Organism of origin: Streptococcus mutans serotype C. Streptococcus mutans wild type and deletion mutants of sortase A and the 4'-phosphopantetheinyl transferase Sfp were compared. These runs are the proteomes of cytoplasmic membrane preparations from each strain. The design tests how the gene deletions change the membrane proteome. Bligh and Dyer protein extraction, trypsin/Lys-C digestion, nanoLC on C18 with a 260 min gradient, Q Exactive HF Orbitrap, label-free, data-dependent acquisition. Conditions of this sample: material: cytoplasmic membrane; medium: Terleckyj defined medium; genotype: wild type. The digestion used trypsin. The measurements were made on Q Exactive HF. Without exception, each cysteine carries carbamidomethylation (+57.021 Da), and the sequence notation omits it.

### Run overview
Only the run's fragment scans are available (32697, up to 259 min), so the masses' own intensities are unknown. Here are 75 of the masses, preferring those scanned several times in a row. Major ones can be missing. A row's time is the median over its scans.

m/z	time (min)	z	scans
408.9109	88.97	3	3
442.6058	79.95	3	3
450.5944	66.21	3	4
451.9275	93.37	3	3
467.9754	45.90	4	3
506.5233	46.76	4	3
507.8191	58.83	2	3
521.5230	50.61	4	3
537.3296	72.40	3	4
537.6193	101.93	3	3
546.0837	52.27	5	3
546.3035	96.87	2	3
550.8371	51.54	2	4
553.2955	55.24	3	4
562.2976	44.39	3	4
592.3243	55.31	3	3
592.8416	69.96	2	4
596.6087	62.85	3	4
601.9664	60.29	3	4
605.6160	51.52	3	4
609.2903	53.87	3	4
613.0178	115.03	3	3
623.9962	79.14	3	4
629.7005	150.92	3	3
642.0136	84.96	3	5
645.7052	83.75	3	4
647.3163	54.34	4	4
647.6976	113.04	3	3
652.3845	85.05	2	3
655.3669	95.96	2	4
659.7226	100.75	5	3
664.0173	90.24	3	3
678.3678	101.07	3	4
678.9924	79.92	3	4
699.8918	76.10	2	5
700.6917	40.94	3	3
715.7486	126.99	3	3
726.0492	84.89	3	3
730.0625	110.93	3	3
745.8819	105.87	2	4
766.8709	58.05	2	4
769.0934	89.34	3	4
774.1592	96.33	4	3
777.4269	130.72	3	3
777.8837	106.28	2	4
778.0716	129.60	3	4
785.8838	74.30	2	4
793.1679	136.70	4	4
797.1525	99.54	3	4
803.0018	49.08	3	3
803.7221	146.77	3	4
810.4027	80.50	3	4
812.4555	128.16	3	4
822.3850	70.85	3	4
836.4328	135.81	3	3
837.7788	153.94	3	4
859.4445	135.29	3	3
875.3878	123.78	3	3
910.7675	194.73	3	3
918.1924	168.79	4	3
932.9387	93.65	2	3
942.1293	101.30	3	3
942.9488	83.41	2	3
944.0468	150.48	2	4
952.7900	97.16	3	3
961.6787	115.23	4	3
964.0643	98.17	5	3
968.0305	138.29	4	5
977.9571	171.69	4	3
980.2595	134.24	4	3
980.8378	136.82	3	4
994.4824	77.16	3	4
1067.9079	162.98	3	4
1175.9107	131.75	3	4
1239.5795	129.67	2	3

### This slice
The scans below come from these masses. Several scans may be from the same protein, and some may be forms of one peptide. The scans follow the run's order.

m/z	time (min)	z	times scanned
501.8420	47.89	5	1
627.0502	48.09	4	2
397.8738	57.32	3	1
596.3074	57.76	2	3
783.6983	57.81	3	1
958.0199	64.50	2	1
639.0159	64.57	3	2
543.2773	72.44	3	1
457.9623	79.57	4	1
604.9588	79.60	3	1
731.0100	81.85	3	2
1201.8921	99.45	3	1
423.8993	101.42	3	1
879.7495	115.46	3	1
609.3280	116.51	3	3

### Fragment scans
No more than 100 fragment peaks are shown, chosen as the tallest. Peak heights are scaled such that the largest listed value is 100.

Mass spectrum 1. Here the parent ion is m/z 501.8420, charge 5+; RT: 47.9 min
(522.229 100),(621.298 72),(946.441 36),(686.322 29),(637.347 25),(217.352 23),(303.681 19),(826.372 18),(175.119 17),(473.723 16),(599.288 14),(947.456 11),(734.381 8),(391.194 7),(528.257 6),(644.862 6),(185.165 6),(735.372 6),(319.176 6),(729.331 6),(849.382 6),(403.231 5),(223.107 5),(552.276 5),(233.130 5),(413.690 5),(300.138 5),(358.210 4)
Putative IDs:
* RSYDVLPPAMAKDDPYSAHTDR	0.90
Source protein: 2,3-bisphosphoglycerate-dependent phosphoglycerate mutase (gpmA, P59161)
Fragment matches: {"y1": 175.119, "y3": 391.194, "y4": 528.257, "y5": 599.288, "y6": 686.322, "y7": 849.382, "y8": 946.441, "y8++": 473.723, "b4": 522.229, "b5": 621.298, "b6": 734.381, "int. PAM": 300.138}

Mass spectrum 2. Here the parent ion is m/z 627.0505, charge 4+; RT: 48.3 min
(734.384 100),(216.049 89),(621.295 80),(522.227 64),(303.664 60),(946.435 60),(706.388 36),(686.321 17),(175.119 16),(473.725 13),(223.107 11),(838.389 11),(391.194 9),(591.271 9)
The same neutral mass as scan 1, at another charge and at about the same time. The peaks in common include that scan's b4, b5, b6, y1, y3, y6, y8 and y8++.
Putative IDs:
* RSYDVLPPAMAKDDPYSAHTDR	0.90
Source protein: 2,3-bisphosphoglycerate-dependent phosphoglycerate mutase (gpmA, P59161)
Fragment matches: {"y1": 175.119, "y3": 391.194, "y6": 686.321, "y8": 946.435, "y8++": 473.725, "y16+++": 591.271, "b4": 522.227, "b5": 621.295, "b6": 734.384, "a6": 706.388}

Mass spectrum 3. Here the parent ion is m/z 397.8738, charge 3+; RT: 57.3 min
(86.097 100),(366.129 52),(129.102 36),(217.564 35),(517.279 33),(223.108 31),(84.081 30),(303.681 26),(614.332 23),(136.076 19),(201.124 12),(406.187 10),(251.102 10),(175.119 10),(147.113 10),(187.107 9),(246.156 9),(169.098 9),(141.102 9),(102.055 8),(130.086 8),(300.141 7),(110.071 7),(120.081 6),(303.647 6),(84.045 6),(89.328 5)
Putative IDs:
* SYDVLPPAMAK	0.99
Source protein: 2,3-bisphosphoglycerate-dependent phosphoglycerate mutase (gpmA, P59161)
Fragment matches: {"y1": 147.113, "y5": 517.279, "y6": 614.332, "b2": 251.102, "b3": 366.129, "y1-H2O": 129.102, "y1-NH3": 130.086, "y2-NH3": 201.124, "a2": 223.108, "int. PA-CO": 141.102, "int. PA": 169.098, "imm K-NH3": 84.081, "imm L/I": 86.097, "imm Y": 136.076}

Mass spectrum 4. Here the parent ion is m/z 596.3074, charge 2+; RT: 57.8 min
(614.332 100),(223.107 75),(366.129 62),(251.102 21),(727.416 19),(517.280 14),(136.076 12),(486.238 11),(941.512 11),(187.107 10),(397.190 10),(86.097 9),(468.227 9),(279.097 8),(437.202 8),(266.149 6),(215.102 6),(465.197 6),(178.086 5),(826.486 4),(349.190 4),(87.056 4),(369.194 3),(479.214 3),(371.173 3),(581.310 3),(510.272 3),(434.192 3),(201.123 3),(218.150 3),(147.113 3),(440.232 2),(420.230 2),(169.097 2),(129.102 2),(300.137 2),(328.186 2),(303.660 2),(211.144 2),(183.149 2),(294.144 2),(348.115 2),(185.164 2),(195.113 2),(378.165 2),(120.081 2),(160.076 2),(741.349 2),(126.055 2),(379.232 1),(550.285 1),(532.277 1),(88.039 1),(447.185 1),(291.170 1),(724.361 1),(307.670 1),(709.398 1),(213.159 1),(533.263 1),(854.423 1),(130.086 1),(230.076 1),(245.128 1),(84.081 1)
Same neutral mass as scan 3, in a different charge state and at about the same time. Shared peaks include that scan's b2, b3, y1, y5 and y6.
Putative IDs:
* SYDVLPPAMAK	0.99
Source protein: 2,3-bisphosphoglycerate-dependent phosphoglycerate mutase (gpmA, P59161)
Fragment matches: {"y1": 147.113, "y2": 218.150, "y3": 349.190, "y4": 420.230, "y5": 517.280, "y6": 614.332, "y6++": 307.670, "y7": 727.416, "y8": 826.486, "y9": 941.512, "b2": 251.102, "b3": 366.129, "b4": 465.197, "y1-H2O": 129.102, "y1-NH3": 130.086, "y2-NH3": 201.123, "b3-H2O": 348.115, "b4-H2O": 447.185, "a2": 223.107, "a4": 437.202, "int. PA": 169.097, "int. LP-CO": 183.149, "int. VL-CO": 185.164, "int. DV-CO": 187.107, "int. PP": 195.113, "int. LP": 211.144, "int. VL": 213.159, "int. DV": 215.102, "int. PPA": 266.149, "int. YD": 279.097, "int. PAM": 300.137, "int. DVL": 328.186, "int. PAMA": 371.173, "int. YDV": 378.165, "int. LPPA": 379.232, "int. PPAM": 397.190, "int. PPAMA": 468.227, "imm K-NH3": 84.081, "imm L/I": 86.097, "imm D": 88.039, "imm Y": 136.076}

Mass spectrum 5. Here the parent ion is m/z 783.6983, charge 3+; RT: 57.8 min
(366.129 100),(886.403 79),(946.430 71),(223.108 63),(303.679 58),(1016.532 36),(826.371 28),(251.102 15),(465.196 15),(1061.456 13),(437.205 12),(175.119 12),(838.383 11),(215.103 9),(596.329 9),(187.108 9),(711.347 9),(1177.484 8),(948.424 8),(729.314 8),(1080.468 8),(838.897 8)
Relative to scan 2, this peptide measures about 156.10 Da lighter. Shared peaks include that scan's y1 and y8. Shifted by that mass: scan 2's b4 to 366.129 (b3 here), b5 to 465.196 (b4 here).
Putative IDs:
* SYDVLPPAMAKDDPYSAHTDR	0.90
Source protein: 2,3-bisphosphoglycerate-dependent phosphoglycerate mutase (gpmA, P59161)
Fragment matches: {"y1": 175.119, "y8": 946.430, "y9": 1061.456, "y16++": 886.403, "b2": 251.102, "b3": 366.129, "b4": 465.196, "a2": 223.108, "a4": 437.205, "int. DV-CO": 187.108, "int. DV": 215.103}

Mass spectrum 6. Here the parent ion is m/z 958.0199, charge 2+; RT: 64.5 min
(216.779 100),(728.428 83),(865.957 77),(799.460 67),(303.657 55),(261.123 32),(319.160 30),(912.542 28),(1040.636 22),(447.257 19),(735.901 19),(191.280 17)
Putative IDs:
* ALPYWEDKIAPALKDGK	0.99
Source protein: 2,3-bisphosphoglycerate-dependent phosphoglycerate mutase (gpmA, P59161)
Fragment matches: {"y3": 319.160, "y4": 447.257, "y7": 728.428, "y8": 799.460, "y9": 912.542, "y10": 1040.636, "y13++": 735.901, "y15++": 865.957, "int. PY": 261.123}

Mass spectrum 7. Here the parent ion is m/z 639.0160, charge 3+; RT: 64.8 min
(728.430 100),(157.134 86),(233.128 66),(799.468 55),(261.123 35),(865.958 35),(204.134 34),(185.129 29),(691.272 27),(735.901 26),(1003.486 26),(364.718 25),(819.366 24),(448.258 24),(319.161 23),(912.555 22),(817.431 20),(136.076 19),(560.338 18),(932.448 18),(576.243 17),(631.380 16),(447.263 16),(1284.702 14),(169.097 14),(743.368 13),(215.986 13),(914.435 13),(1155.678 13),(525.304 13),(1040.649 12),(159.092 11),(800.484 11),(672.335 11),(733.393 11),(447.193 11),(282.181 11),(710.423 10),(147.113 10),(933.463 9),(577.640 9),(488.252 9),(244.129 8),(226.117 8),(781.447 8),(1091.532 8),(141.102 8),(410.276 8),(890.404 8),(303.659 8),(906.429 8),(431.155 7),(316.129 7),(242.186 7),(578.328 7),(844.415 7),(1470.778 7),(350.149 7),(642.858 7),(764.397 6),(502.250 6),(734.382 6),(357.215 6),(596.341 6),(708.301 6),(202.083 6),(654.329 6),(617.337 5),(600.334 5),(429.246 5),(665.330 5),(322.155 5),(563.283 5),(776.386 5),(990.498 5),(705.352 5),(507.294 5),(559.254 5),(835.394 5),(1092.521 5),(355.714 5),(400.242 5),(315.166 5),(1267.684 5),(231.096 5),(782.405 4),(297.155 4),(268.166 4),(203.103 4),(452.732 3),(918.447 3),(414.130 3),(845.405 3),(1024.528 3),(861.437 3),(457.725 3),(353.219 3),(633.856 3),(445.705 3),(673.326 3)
Same neutral mass as scan 6, in a different charge state and at about the same time. Recurring here: scan 6's y3, y4, y7, y8, y9, y10, y13++ and y15++.
Putative IDs:
* ALPYWEDKIAPALKDGK	0.99
Source protein: 2,3-bisphosphoglycerate-dependent phosphoglycerate mutase (gpmA, P59161)
Fragment matches: {"y1": 147.113, "y2": 204.134, "y3": 319.161, "y4": 447.263, "y5": 560.338, "y6": 631.380, "y7": 728.430, "y7++": 364.718, "y8": 799.468, "y8++": 400.242, "y9": 912.555, "y10": 1040.649, "y11": 1155.678, "y12": 1284.702, "y12++": 642.858, "y13": 1470.778, "y13++": 735.901, "y14++": 817.431, "y15++": 865.958, "y15+++": 577.640, "b2": 185.129, "b3": 282.181, "b8": 1003.486, "b8++": 502.250, "y4-H2O": 429.246, "y7-H2O": 710.423, "y7-H2O++": 355.714, "y8-H2O": 781.447, "y9-NH3++": 448.258, "y12-NH3": 1267.684, "y12-H2O++": 633.856, "a2": 157.134, "int. AP-CO": 141.102, "int. AP": 169.097, "int. PY-CO": 233.128, "int. KI": 242.186, "int. DK": 244.129, "int. PY": 261.123, "int. WE": 316.129, "int. YW-CO": 322.155, "int. YW": 350.149, "int. IAPA": 353.219, "int. DKI": 357.215, "int. KIAP": 410.276, "int. WED": 431.155, "int. PALKD": 525.304, "int. WEDK": 559.254, "int. PYWE": 576.243, "int. PYWED": 691.272, "int. PYWEDK": 819.366, "imm Y": 136.076, "imm W": 159.092}

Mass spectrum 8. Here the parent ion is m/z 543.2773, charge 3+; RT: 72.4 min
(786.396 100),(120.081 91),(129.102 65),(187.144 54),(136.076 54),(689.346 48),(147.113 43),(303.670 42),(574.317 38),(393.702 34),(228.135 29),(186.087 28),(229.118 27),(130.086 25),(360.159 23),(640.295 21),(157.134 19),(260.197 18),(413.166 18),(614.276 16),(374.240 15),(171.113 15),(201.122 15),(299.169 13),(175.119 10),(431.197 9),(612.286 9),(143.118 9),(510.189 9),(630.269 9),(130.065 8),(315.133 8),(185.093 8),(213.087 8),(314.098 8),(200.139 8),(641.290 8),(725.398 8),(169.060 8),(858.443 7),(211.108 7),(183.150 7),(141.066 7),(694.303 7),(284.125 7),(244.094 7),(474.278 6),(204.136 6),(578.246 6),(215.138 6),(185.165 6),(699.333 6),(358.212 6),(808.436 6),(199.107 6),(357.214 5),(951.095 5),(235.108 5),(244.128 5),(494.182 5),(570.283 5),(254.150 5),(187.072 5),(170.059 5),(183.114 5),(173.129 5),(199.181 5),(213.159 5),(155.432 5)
Putative IDs:
* ANLDDTVIPDAENLK	0.99
Source protein: 2,3-bisphosphoglycerate-dependent phosphoglycerate mutase (gpmA, P59161)
Fragment matches: {"y1": 147.113, "y2": 260.197, "y3": 374.240, "y5": 574.317, "y6": 689.346, "y7": 786.396, "y7++": 393.702, "b2": 186.087, "b3": 299.169, "b6": 630.269, "y1-H2O": 129.102, "y1-NH3": 130.086, "y3-NH3": 357.214, "b2-NH3": 169.060, "int. PDA": 284.125, "int. PDAE": 413.166, "int. PDAENL": 640.295}

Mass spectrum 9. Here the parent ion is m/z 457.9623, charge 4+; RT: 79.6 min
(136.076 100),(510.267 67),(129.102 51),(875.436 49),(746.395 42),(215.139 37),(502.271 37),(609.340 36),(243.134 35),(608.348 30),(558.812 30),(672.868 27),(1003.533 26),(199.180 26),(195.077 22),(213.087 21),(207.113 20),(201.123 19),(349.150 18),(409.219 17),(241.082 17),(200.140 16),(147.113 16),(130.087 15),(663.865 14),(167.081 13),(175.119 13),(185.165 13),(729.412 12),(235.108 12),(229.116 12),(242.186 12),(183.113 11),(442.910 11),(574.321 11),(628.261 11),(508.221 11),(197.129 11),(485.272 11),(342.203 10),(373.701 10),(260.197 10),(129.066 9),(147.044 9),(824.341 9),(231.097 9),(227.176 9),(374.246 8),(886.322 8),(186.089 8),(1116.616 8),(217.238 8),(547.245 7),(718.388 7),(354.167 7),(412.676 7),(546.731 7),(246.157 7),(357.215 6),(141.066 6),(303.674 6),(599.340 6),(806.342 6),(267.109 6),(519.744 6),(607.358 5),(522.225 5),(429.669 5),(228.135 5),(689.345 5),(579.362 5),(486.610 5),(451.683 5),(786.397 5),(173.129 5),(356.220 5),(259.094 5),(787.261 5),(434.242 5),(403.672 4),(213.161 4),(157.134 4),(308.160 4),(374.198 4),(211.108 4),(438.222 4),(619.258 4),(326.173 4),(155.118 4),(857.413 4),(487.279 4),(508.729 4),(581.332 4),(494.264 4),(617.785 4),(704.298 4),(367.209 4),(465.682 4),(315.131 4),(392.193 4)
Putative IDs:
* YANLDDTVIPDAENLK with a calcium ion in place of two protons (+37.947 Da) (unlocalised)	0.40
* other	0.60
Source protein: 2,3-bisphosphoglycerate-dependent phosphoglycerate mutase (gpmA, P59161), if the peptide is right
Fragment matches: {"y1": 147.113, "y2": 260.197, "y5": 574.321, "y7": 824.341, "y7++": 412.676, "b2": 235.108, "b3": 349.150, "y1-H2O": 129.102, "y1-NH3": 130.087, "y2-H2O": 242.186, "y3-NH3": 357.215, "y4-H2O": 485.272, "y7-H2O": 806.342, "y7-H2O++": 403.672, "y11-H2O++": 617.785, "a2": 207.113, "imm Y": 136.076}

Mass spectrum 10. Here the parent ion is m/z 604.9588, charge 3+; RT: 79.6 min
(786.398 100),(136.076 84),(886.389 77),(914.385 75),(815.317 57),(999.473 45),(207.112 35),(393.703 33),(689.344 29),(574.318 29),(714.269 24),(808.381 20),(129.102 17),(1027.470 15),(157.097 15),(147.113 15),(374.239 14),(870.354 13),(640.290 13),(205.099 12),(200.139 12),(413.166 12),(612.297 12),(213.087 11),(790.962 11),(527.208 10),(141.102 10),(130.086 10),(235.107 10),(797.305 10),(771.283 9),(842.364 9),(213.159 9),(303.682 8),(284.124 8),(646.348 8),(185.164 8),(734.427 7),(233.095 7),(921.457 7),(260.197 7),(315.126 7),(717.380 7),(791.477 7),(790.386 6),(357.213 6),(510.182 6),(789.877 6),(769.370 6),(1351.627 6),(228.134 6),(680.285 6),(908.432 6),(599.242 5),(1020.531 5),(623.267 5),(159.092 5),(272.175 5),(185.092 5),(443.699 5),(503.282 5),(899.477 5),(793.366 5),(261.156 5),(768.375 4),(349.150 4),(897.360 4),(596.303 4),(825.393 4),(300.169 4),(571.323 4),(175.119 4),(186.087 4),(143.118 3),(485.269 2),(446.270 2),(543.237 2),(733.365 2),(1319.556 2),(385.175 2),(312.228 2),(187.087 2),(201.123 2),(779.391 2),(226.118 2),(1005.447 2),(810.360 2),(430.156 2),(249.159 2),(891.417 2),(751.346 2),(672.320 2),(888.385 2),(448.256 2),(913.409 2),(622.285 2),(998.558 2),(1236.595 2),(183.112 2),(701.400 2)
Compared with scan 8, the neutral mass is about 185.04 Da heavier. The peaks in common include scan 8's y1, y2, y3, y5, y6, y7 and y7++. Shifted by that mass: that scan's b6 to 815.317 (b7 here).
Putative IDs:
* YANLDDTVIPDAENLK, carrying a sodium ion in place of a proton (+21.982 Da) at an undetermined site	0.90
Source protein: 2,3-bisphosphoglycerate-dependent phosphoglycerate mutase (gpmA, P59161)
Fragment matches: {"y1": 147.113, "y2": 260.197, "y3": 374.239, "y4": 503.282, "y5": 574.318, "y6": 689.344, "y7": 786.398, "y7++": 393.703, "y8": 899.477, "y9": 998.558, "y11": 1236.595, "y12": 1351.627, "y14++": 789.877, "b2": 235.107, "b3": 349.150, "b6": 714.269, "b7": 815.317, "b8": 914.385, "b9": 1027.470, "y1-H2O": 129.102, "y1-NH3": 130.086, "y3-NH3": 357.213, "y4-H2O": 485.269, "y6-NH3": 672.320, "y7-NH3": 769.370, "b7-H2O": 797.305, "b8-NH3": 897.360, "a2": 207.112, "a8": 886.389, "a9": 999.473, "int. TV-H2O": 183.112, "int. PD-CO": 185.092, "int. VI-CO": 185.164, "int. AN": 186.087, "int. NL-CO": 200.139, "int. TV": 201.123, "int. PD": 213.087, "int. VI": 213.159, "int. NL": 228.134, "int. PDA": 284.124, "int. AEN": 315.126, "int. PDAE": 413.166, "int. DAEN": 430.156, "int. PDAEN": 527.208, "int. PDAENL": 640.290, "imm Y": 136.076}

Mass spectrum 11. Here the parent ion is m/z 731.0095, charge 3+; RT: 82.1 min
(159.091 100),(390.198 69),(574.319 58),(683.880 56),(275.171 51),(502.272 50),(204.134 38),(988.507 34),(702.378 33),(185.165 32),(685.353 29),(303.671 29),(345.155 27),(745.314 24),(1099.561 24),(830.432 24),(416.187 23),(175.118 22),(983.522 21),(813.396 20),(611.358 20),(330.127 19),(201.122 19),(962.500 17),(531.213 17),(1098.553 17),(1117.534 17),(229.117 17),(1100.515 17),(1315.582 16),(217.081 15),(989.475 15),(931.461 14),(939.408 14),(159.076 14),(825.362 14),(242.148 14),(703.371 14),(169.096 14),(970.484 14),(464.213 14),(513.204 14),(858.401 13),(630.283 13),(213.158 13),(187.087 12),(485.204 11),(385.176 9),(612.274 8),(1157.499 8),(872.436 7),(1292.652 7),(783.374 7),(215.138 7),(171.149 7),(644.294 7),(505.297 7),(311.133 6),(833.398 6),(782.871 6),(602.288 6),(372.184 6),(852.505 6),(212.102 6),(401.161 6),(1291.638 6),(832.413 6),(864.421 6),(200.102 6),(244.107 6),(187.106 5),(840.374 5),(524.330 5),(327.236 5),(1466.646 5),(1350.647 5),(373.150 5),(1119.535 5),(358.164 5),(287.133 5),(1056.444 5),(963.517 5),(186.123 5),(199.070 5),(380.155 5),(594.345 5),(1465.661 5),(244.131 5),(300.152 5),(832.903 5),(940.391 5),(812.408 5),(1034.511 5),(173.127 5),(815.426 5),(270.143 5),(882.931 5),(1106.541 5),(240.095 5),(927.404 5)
Putative IDs:
* TGWADVDLSEEGTQQAIDAGK	0.99
Source protein: 2,3-bisphosphoglycerate-dependent phosphoglycerate mutase (gpmA, P59161)
Fragment matches: {"y2": 204.134, "y3": 275.171, "y4": 390.198, "y6": 574.319, "y7": 702.378, "y8": 830.432, "y10": 988.507, "y11": 1117.534, "b2": 159.076, "b3": 345.155, "b4": 416.187, "b5": 531.213, "b6": 630.283, "b7": 745.314, "b8": 858.401, "y2-H2O": 186.123, "y2-NH3": 187.106, "y4-H2O": 372.184, "y4-NH3++": 187.087, "y7-NH3": 685.353, "y8-NH3": 813.396, "y10-H2O": 970.484, "y11-NH3": 1100.515, "b5-H2O": 513.204, "b6-H2O": 612.274, "a6": 602.288, "int. LS-CO": 173.127, "int. SE-H2O": 199.070, "int. QA": 200.102, "int. LS": 201.122, "int. SE": 217.081, "int. DL": 229.117, "int. GW": 244.107, "int. GTQ": 287.133, "int. AID": 300.152, "int. DVD": 330.127, "int. WAD": 373.150, "imm W": 159.091}

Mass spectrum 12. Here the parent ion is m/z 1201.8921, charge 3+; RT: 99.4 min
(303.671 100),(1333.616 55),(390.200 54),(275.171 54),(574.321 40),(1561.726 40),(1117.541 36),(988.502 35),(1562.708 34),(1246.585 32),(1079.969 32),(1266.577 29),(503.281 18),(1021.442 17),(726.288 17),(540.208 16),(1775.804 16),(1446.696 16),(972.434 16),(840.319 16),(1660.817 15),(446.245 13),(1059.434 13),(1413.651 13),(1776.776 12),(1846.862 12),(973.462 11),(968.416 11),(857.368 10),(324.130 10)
Compared with scan 11, this peptide measures about 1412.65 Da heavier. The peaks in common include that scan's y3, y4, y6, y10 and y11.
Putative IDs:
* HGESEWNKANLFTGWADVDLSEEGTQQAIDAGK	0.99
Source protein: 2,3-bisphosphoglycerate-dependent phosphoglycerate mutase (gpmA, P59161)
Fragment matches: {"y3": 275.171, "y4": 390.200, "y5": 503.281, "y6": 574.321, "y10": 988.502, "y11": 1117.541, "y12": 1246.585, "y13": 1333.616, "y14": 1446.696, "y15": 1561.726, "y16": 1660.817, "y17": 1775.804, "y18": 1846.862, "b3": 324.130, "b5": 540.208, "b6": 726.288, "b7": 840.319, "b8": 968.416, "b11": 1266.577, "b12": 1413.651, "b17++": 972.434, "b9-H2O": 1021.442}

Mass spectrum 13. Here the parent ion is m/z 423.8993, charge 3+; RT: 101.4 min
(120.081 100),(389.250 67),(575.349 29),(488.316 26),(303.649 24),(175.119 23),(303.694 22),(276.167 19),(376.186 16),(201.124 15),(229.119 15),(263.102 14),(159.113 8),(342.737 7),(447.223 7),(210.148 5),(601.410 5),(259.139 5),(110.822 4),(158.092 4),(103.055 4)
Putative IDs:
* FDLAFTSVLTR	0.99
Source protein: 2,3-bisphosphoglycerate-dependent phosphoglycerate mutase (gpmA, P59161)
Fragment matches: {"y1": 175.119, "y2": 276.167, "y3": 389.250, "y4": 488.316, "y5": 575.349, "b2": 263.102, "b3": 376.186, "b4": 447.223, "y1-NH3": 158.092, "y2-NH3": 259.139, "int. DL-CO": 201.124, "int. DL": 229.119, "imm F": 120.081}

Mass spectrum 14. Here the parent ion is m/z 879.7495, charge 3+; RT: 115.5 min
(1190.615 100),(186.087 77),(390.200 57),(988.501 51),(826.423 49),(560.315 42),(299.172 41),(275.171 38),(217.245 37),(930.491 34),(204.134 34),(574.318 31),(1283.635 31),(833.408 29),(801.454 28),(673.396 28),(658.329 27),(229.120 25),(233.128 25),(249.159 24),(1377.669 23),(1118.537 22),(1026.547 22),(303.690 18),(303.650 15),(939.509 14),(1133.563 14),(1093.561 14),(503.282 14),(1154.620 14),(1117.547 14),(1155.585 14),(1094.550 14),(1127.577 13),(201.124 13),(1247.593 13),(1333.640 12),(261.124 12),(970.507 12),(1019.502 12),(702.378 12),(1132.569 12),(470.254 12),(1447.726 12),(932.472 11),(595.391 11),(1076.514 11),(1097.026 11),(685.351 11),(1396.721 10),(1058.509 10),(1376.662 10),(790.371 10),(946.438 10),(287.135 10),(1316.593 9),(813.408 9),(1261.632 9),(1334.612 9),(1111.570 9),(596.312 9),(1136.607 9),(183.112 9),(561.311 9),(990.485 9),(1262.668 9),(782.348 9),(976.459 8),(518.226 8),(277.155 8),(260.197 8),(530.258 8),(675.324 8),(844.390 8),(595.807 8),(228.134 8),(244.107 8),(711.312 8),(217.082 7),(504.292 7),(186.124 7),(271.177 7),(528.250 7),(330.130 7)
Putative IDs:
* ANLFTGWADVDLSEEGTQQAIDAGK selected as M+1	0.35
* ANLFTGWADVDLSEEGTQ(deam)QAIDAGK	0.25
* other	0.40
Source protein: 2,3-bisphosphoglycerate-dependent phosphoglycerate mutase (gpmA, P59161), if the peptide is right
Fragment matches, assuming the first: {"y2": 204.134, "y3": 275.171, "y4": 390.200, "y5": 503.282, "y6": 574.318, "y7": 702.378, "y10": 988.501, "y11": 1117.547, "b2": 186.087, "b3": 299.172, "b9": 976.459, "y2-H2O": 186.124, "y7-NH3": 685.351, "y8-NH3": 813.408, "y13-NH3": 1316.593, "b5-NH3": 530.258, "b8-NH3": 844.390, "a3": 271.177, "int. GTQ": 287.135, "int. DVD": 330.130}

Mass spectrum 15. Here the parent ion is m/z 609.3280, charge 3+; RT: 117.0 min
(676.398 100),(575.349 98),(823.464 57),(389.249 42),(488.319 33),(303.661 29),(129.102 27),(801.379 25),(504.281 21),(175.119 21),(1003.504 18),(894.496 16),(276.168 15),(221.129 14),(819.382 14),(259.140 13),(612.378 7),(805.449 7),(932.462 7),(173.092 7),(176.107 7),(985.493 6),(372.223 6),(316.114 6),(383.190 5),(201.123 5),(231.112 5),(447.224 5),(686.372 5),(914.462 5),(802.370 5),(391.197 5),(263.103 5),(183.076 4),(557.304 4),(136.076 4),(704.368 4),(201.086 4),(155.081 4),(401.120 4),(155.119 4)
Relative to scan 13, the neutral mass is about 556.29 Da heavier. Shared peaks include that scan's y1, y2, y3, y4 and y5. Shifted by that mass: that scan's b2 to 819.382 (b7 here), b3 to 932.462 (b8 here), b4 to 1003.504 (b9 here).
Putative IDs:
* EADIKFDLAFTSVLTR	0.99
Source protein: 2,3-bisphosphoglycerate-dependent phosphoglycerate mutase (gpmA, P59161)
Fragment matches: {"y1": 175.119, "y2": 276.168, "y3": 389.249, "y4": 488.319, "y5": 575.349, "y6": 676.398, "y7": 823.464, "y8": 894.496, "b2": 201.086, "b3": 316.114, "b6": 704.368, "b7": 819.382, "b8": 932.462, "b9": 1003.504, "y2-NH3": 259.140, "y3-NH3": 372.223, "y7-H2O": 805.449, "b2-H2O": 183.076, "b7-H2O": 801.379, "b7-NH3": 802.370, "b8-H2O": 914.462, "b9-H2O": 985.493, "a2": 173.092, "int. FD": 263.103, "int. KFD": 391.197, "int. FDLA": 447.224, "int. DIKF": 504.281}

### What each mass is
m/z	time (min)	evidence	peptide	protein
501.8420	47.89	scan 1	RSYDVLPPAMAKDDPYSAHTDR	gpmA
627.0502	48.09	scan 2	RSYDVLPPAMAKDDPYSAHTDR	gpmA
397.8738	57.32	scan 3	SYDVLPPAMAK	gpmA
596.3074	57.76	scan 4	SYDVLPPAMAK	gpmA
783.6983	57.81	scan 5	SYDVLPPAMAKDDPYSAHTDR	gpmA
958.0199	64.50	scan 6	ALPYWEDKIAPALKDGK	gpmA
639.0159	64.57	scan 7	ALPYWEDKIAPALKDGK	gpmA
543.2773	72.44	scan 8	ANLDDTVIPDAENLK	gpmA
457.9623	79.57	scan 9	YANLDDTVIPDAENLK, carrying a calcium ion in place of two protons (+37.947 Da) at an undetermined site (only a guess)	gpmA, if the peptide is right
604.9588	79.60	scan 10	YANLDDTVIPDAENLK and a sodium ion in place of a proton (+21.982 Da), position not fixed by the fragments	gpmA
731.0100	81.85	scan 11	TGWADVDLSEEGTQQAIDAGK	gpmA
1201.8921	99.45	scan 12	HGESEWNKANLFTGWADVDLSEEGTQQAIDAGK	gpmA
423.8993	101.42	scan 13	FDLAFTSVLTR	gpmA
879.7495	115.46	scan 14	ANLFTGWADVDLSEEGTQQAIDAGK selected as M+1 (only a guess)	gpmA, if the peptide is right
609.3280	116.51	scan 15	EADIKFDLAFTSVLTR	gpmA

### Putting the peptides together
- Scans 1, 2, 3, 4, 5, 6, 7, 8, 10, 11, 12, 13 and 15: 10 peptides of 2,3-bisphosphoglycerate-dependent phosphoglycerate mutase (gpmA, P59161). These scans cover residues 9-41, 45-60, 115-136, 138-153 and 159-175 of its 230 residues. Scans 9 and 14 may belong here too.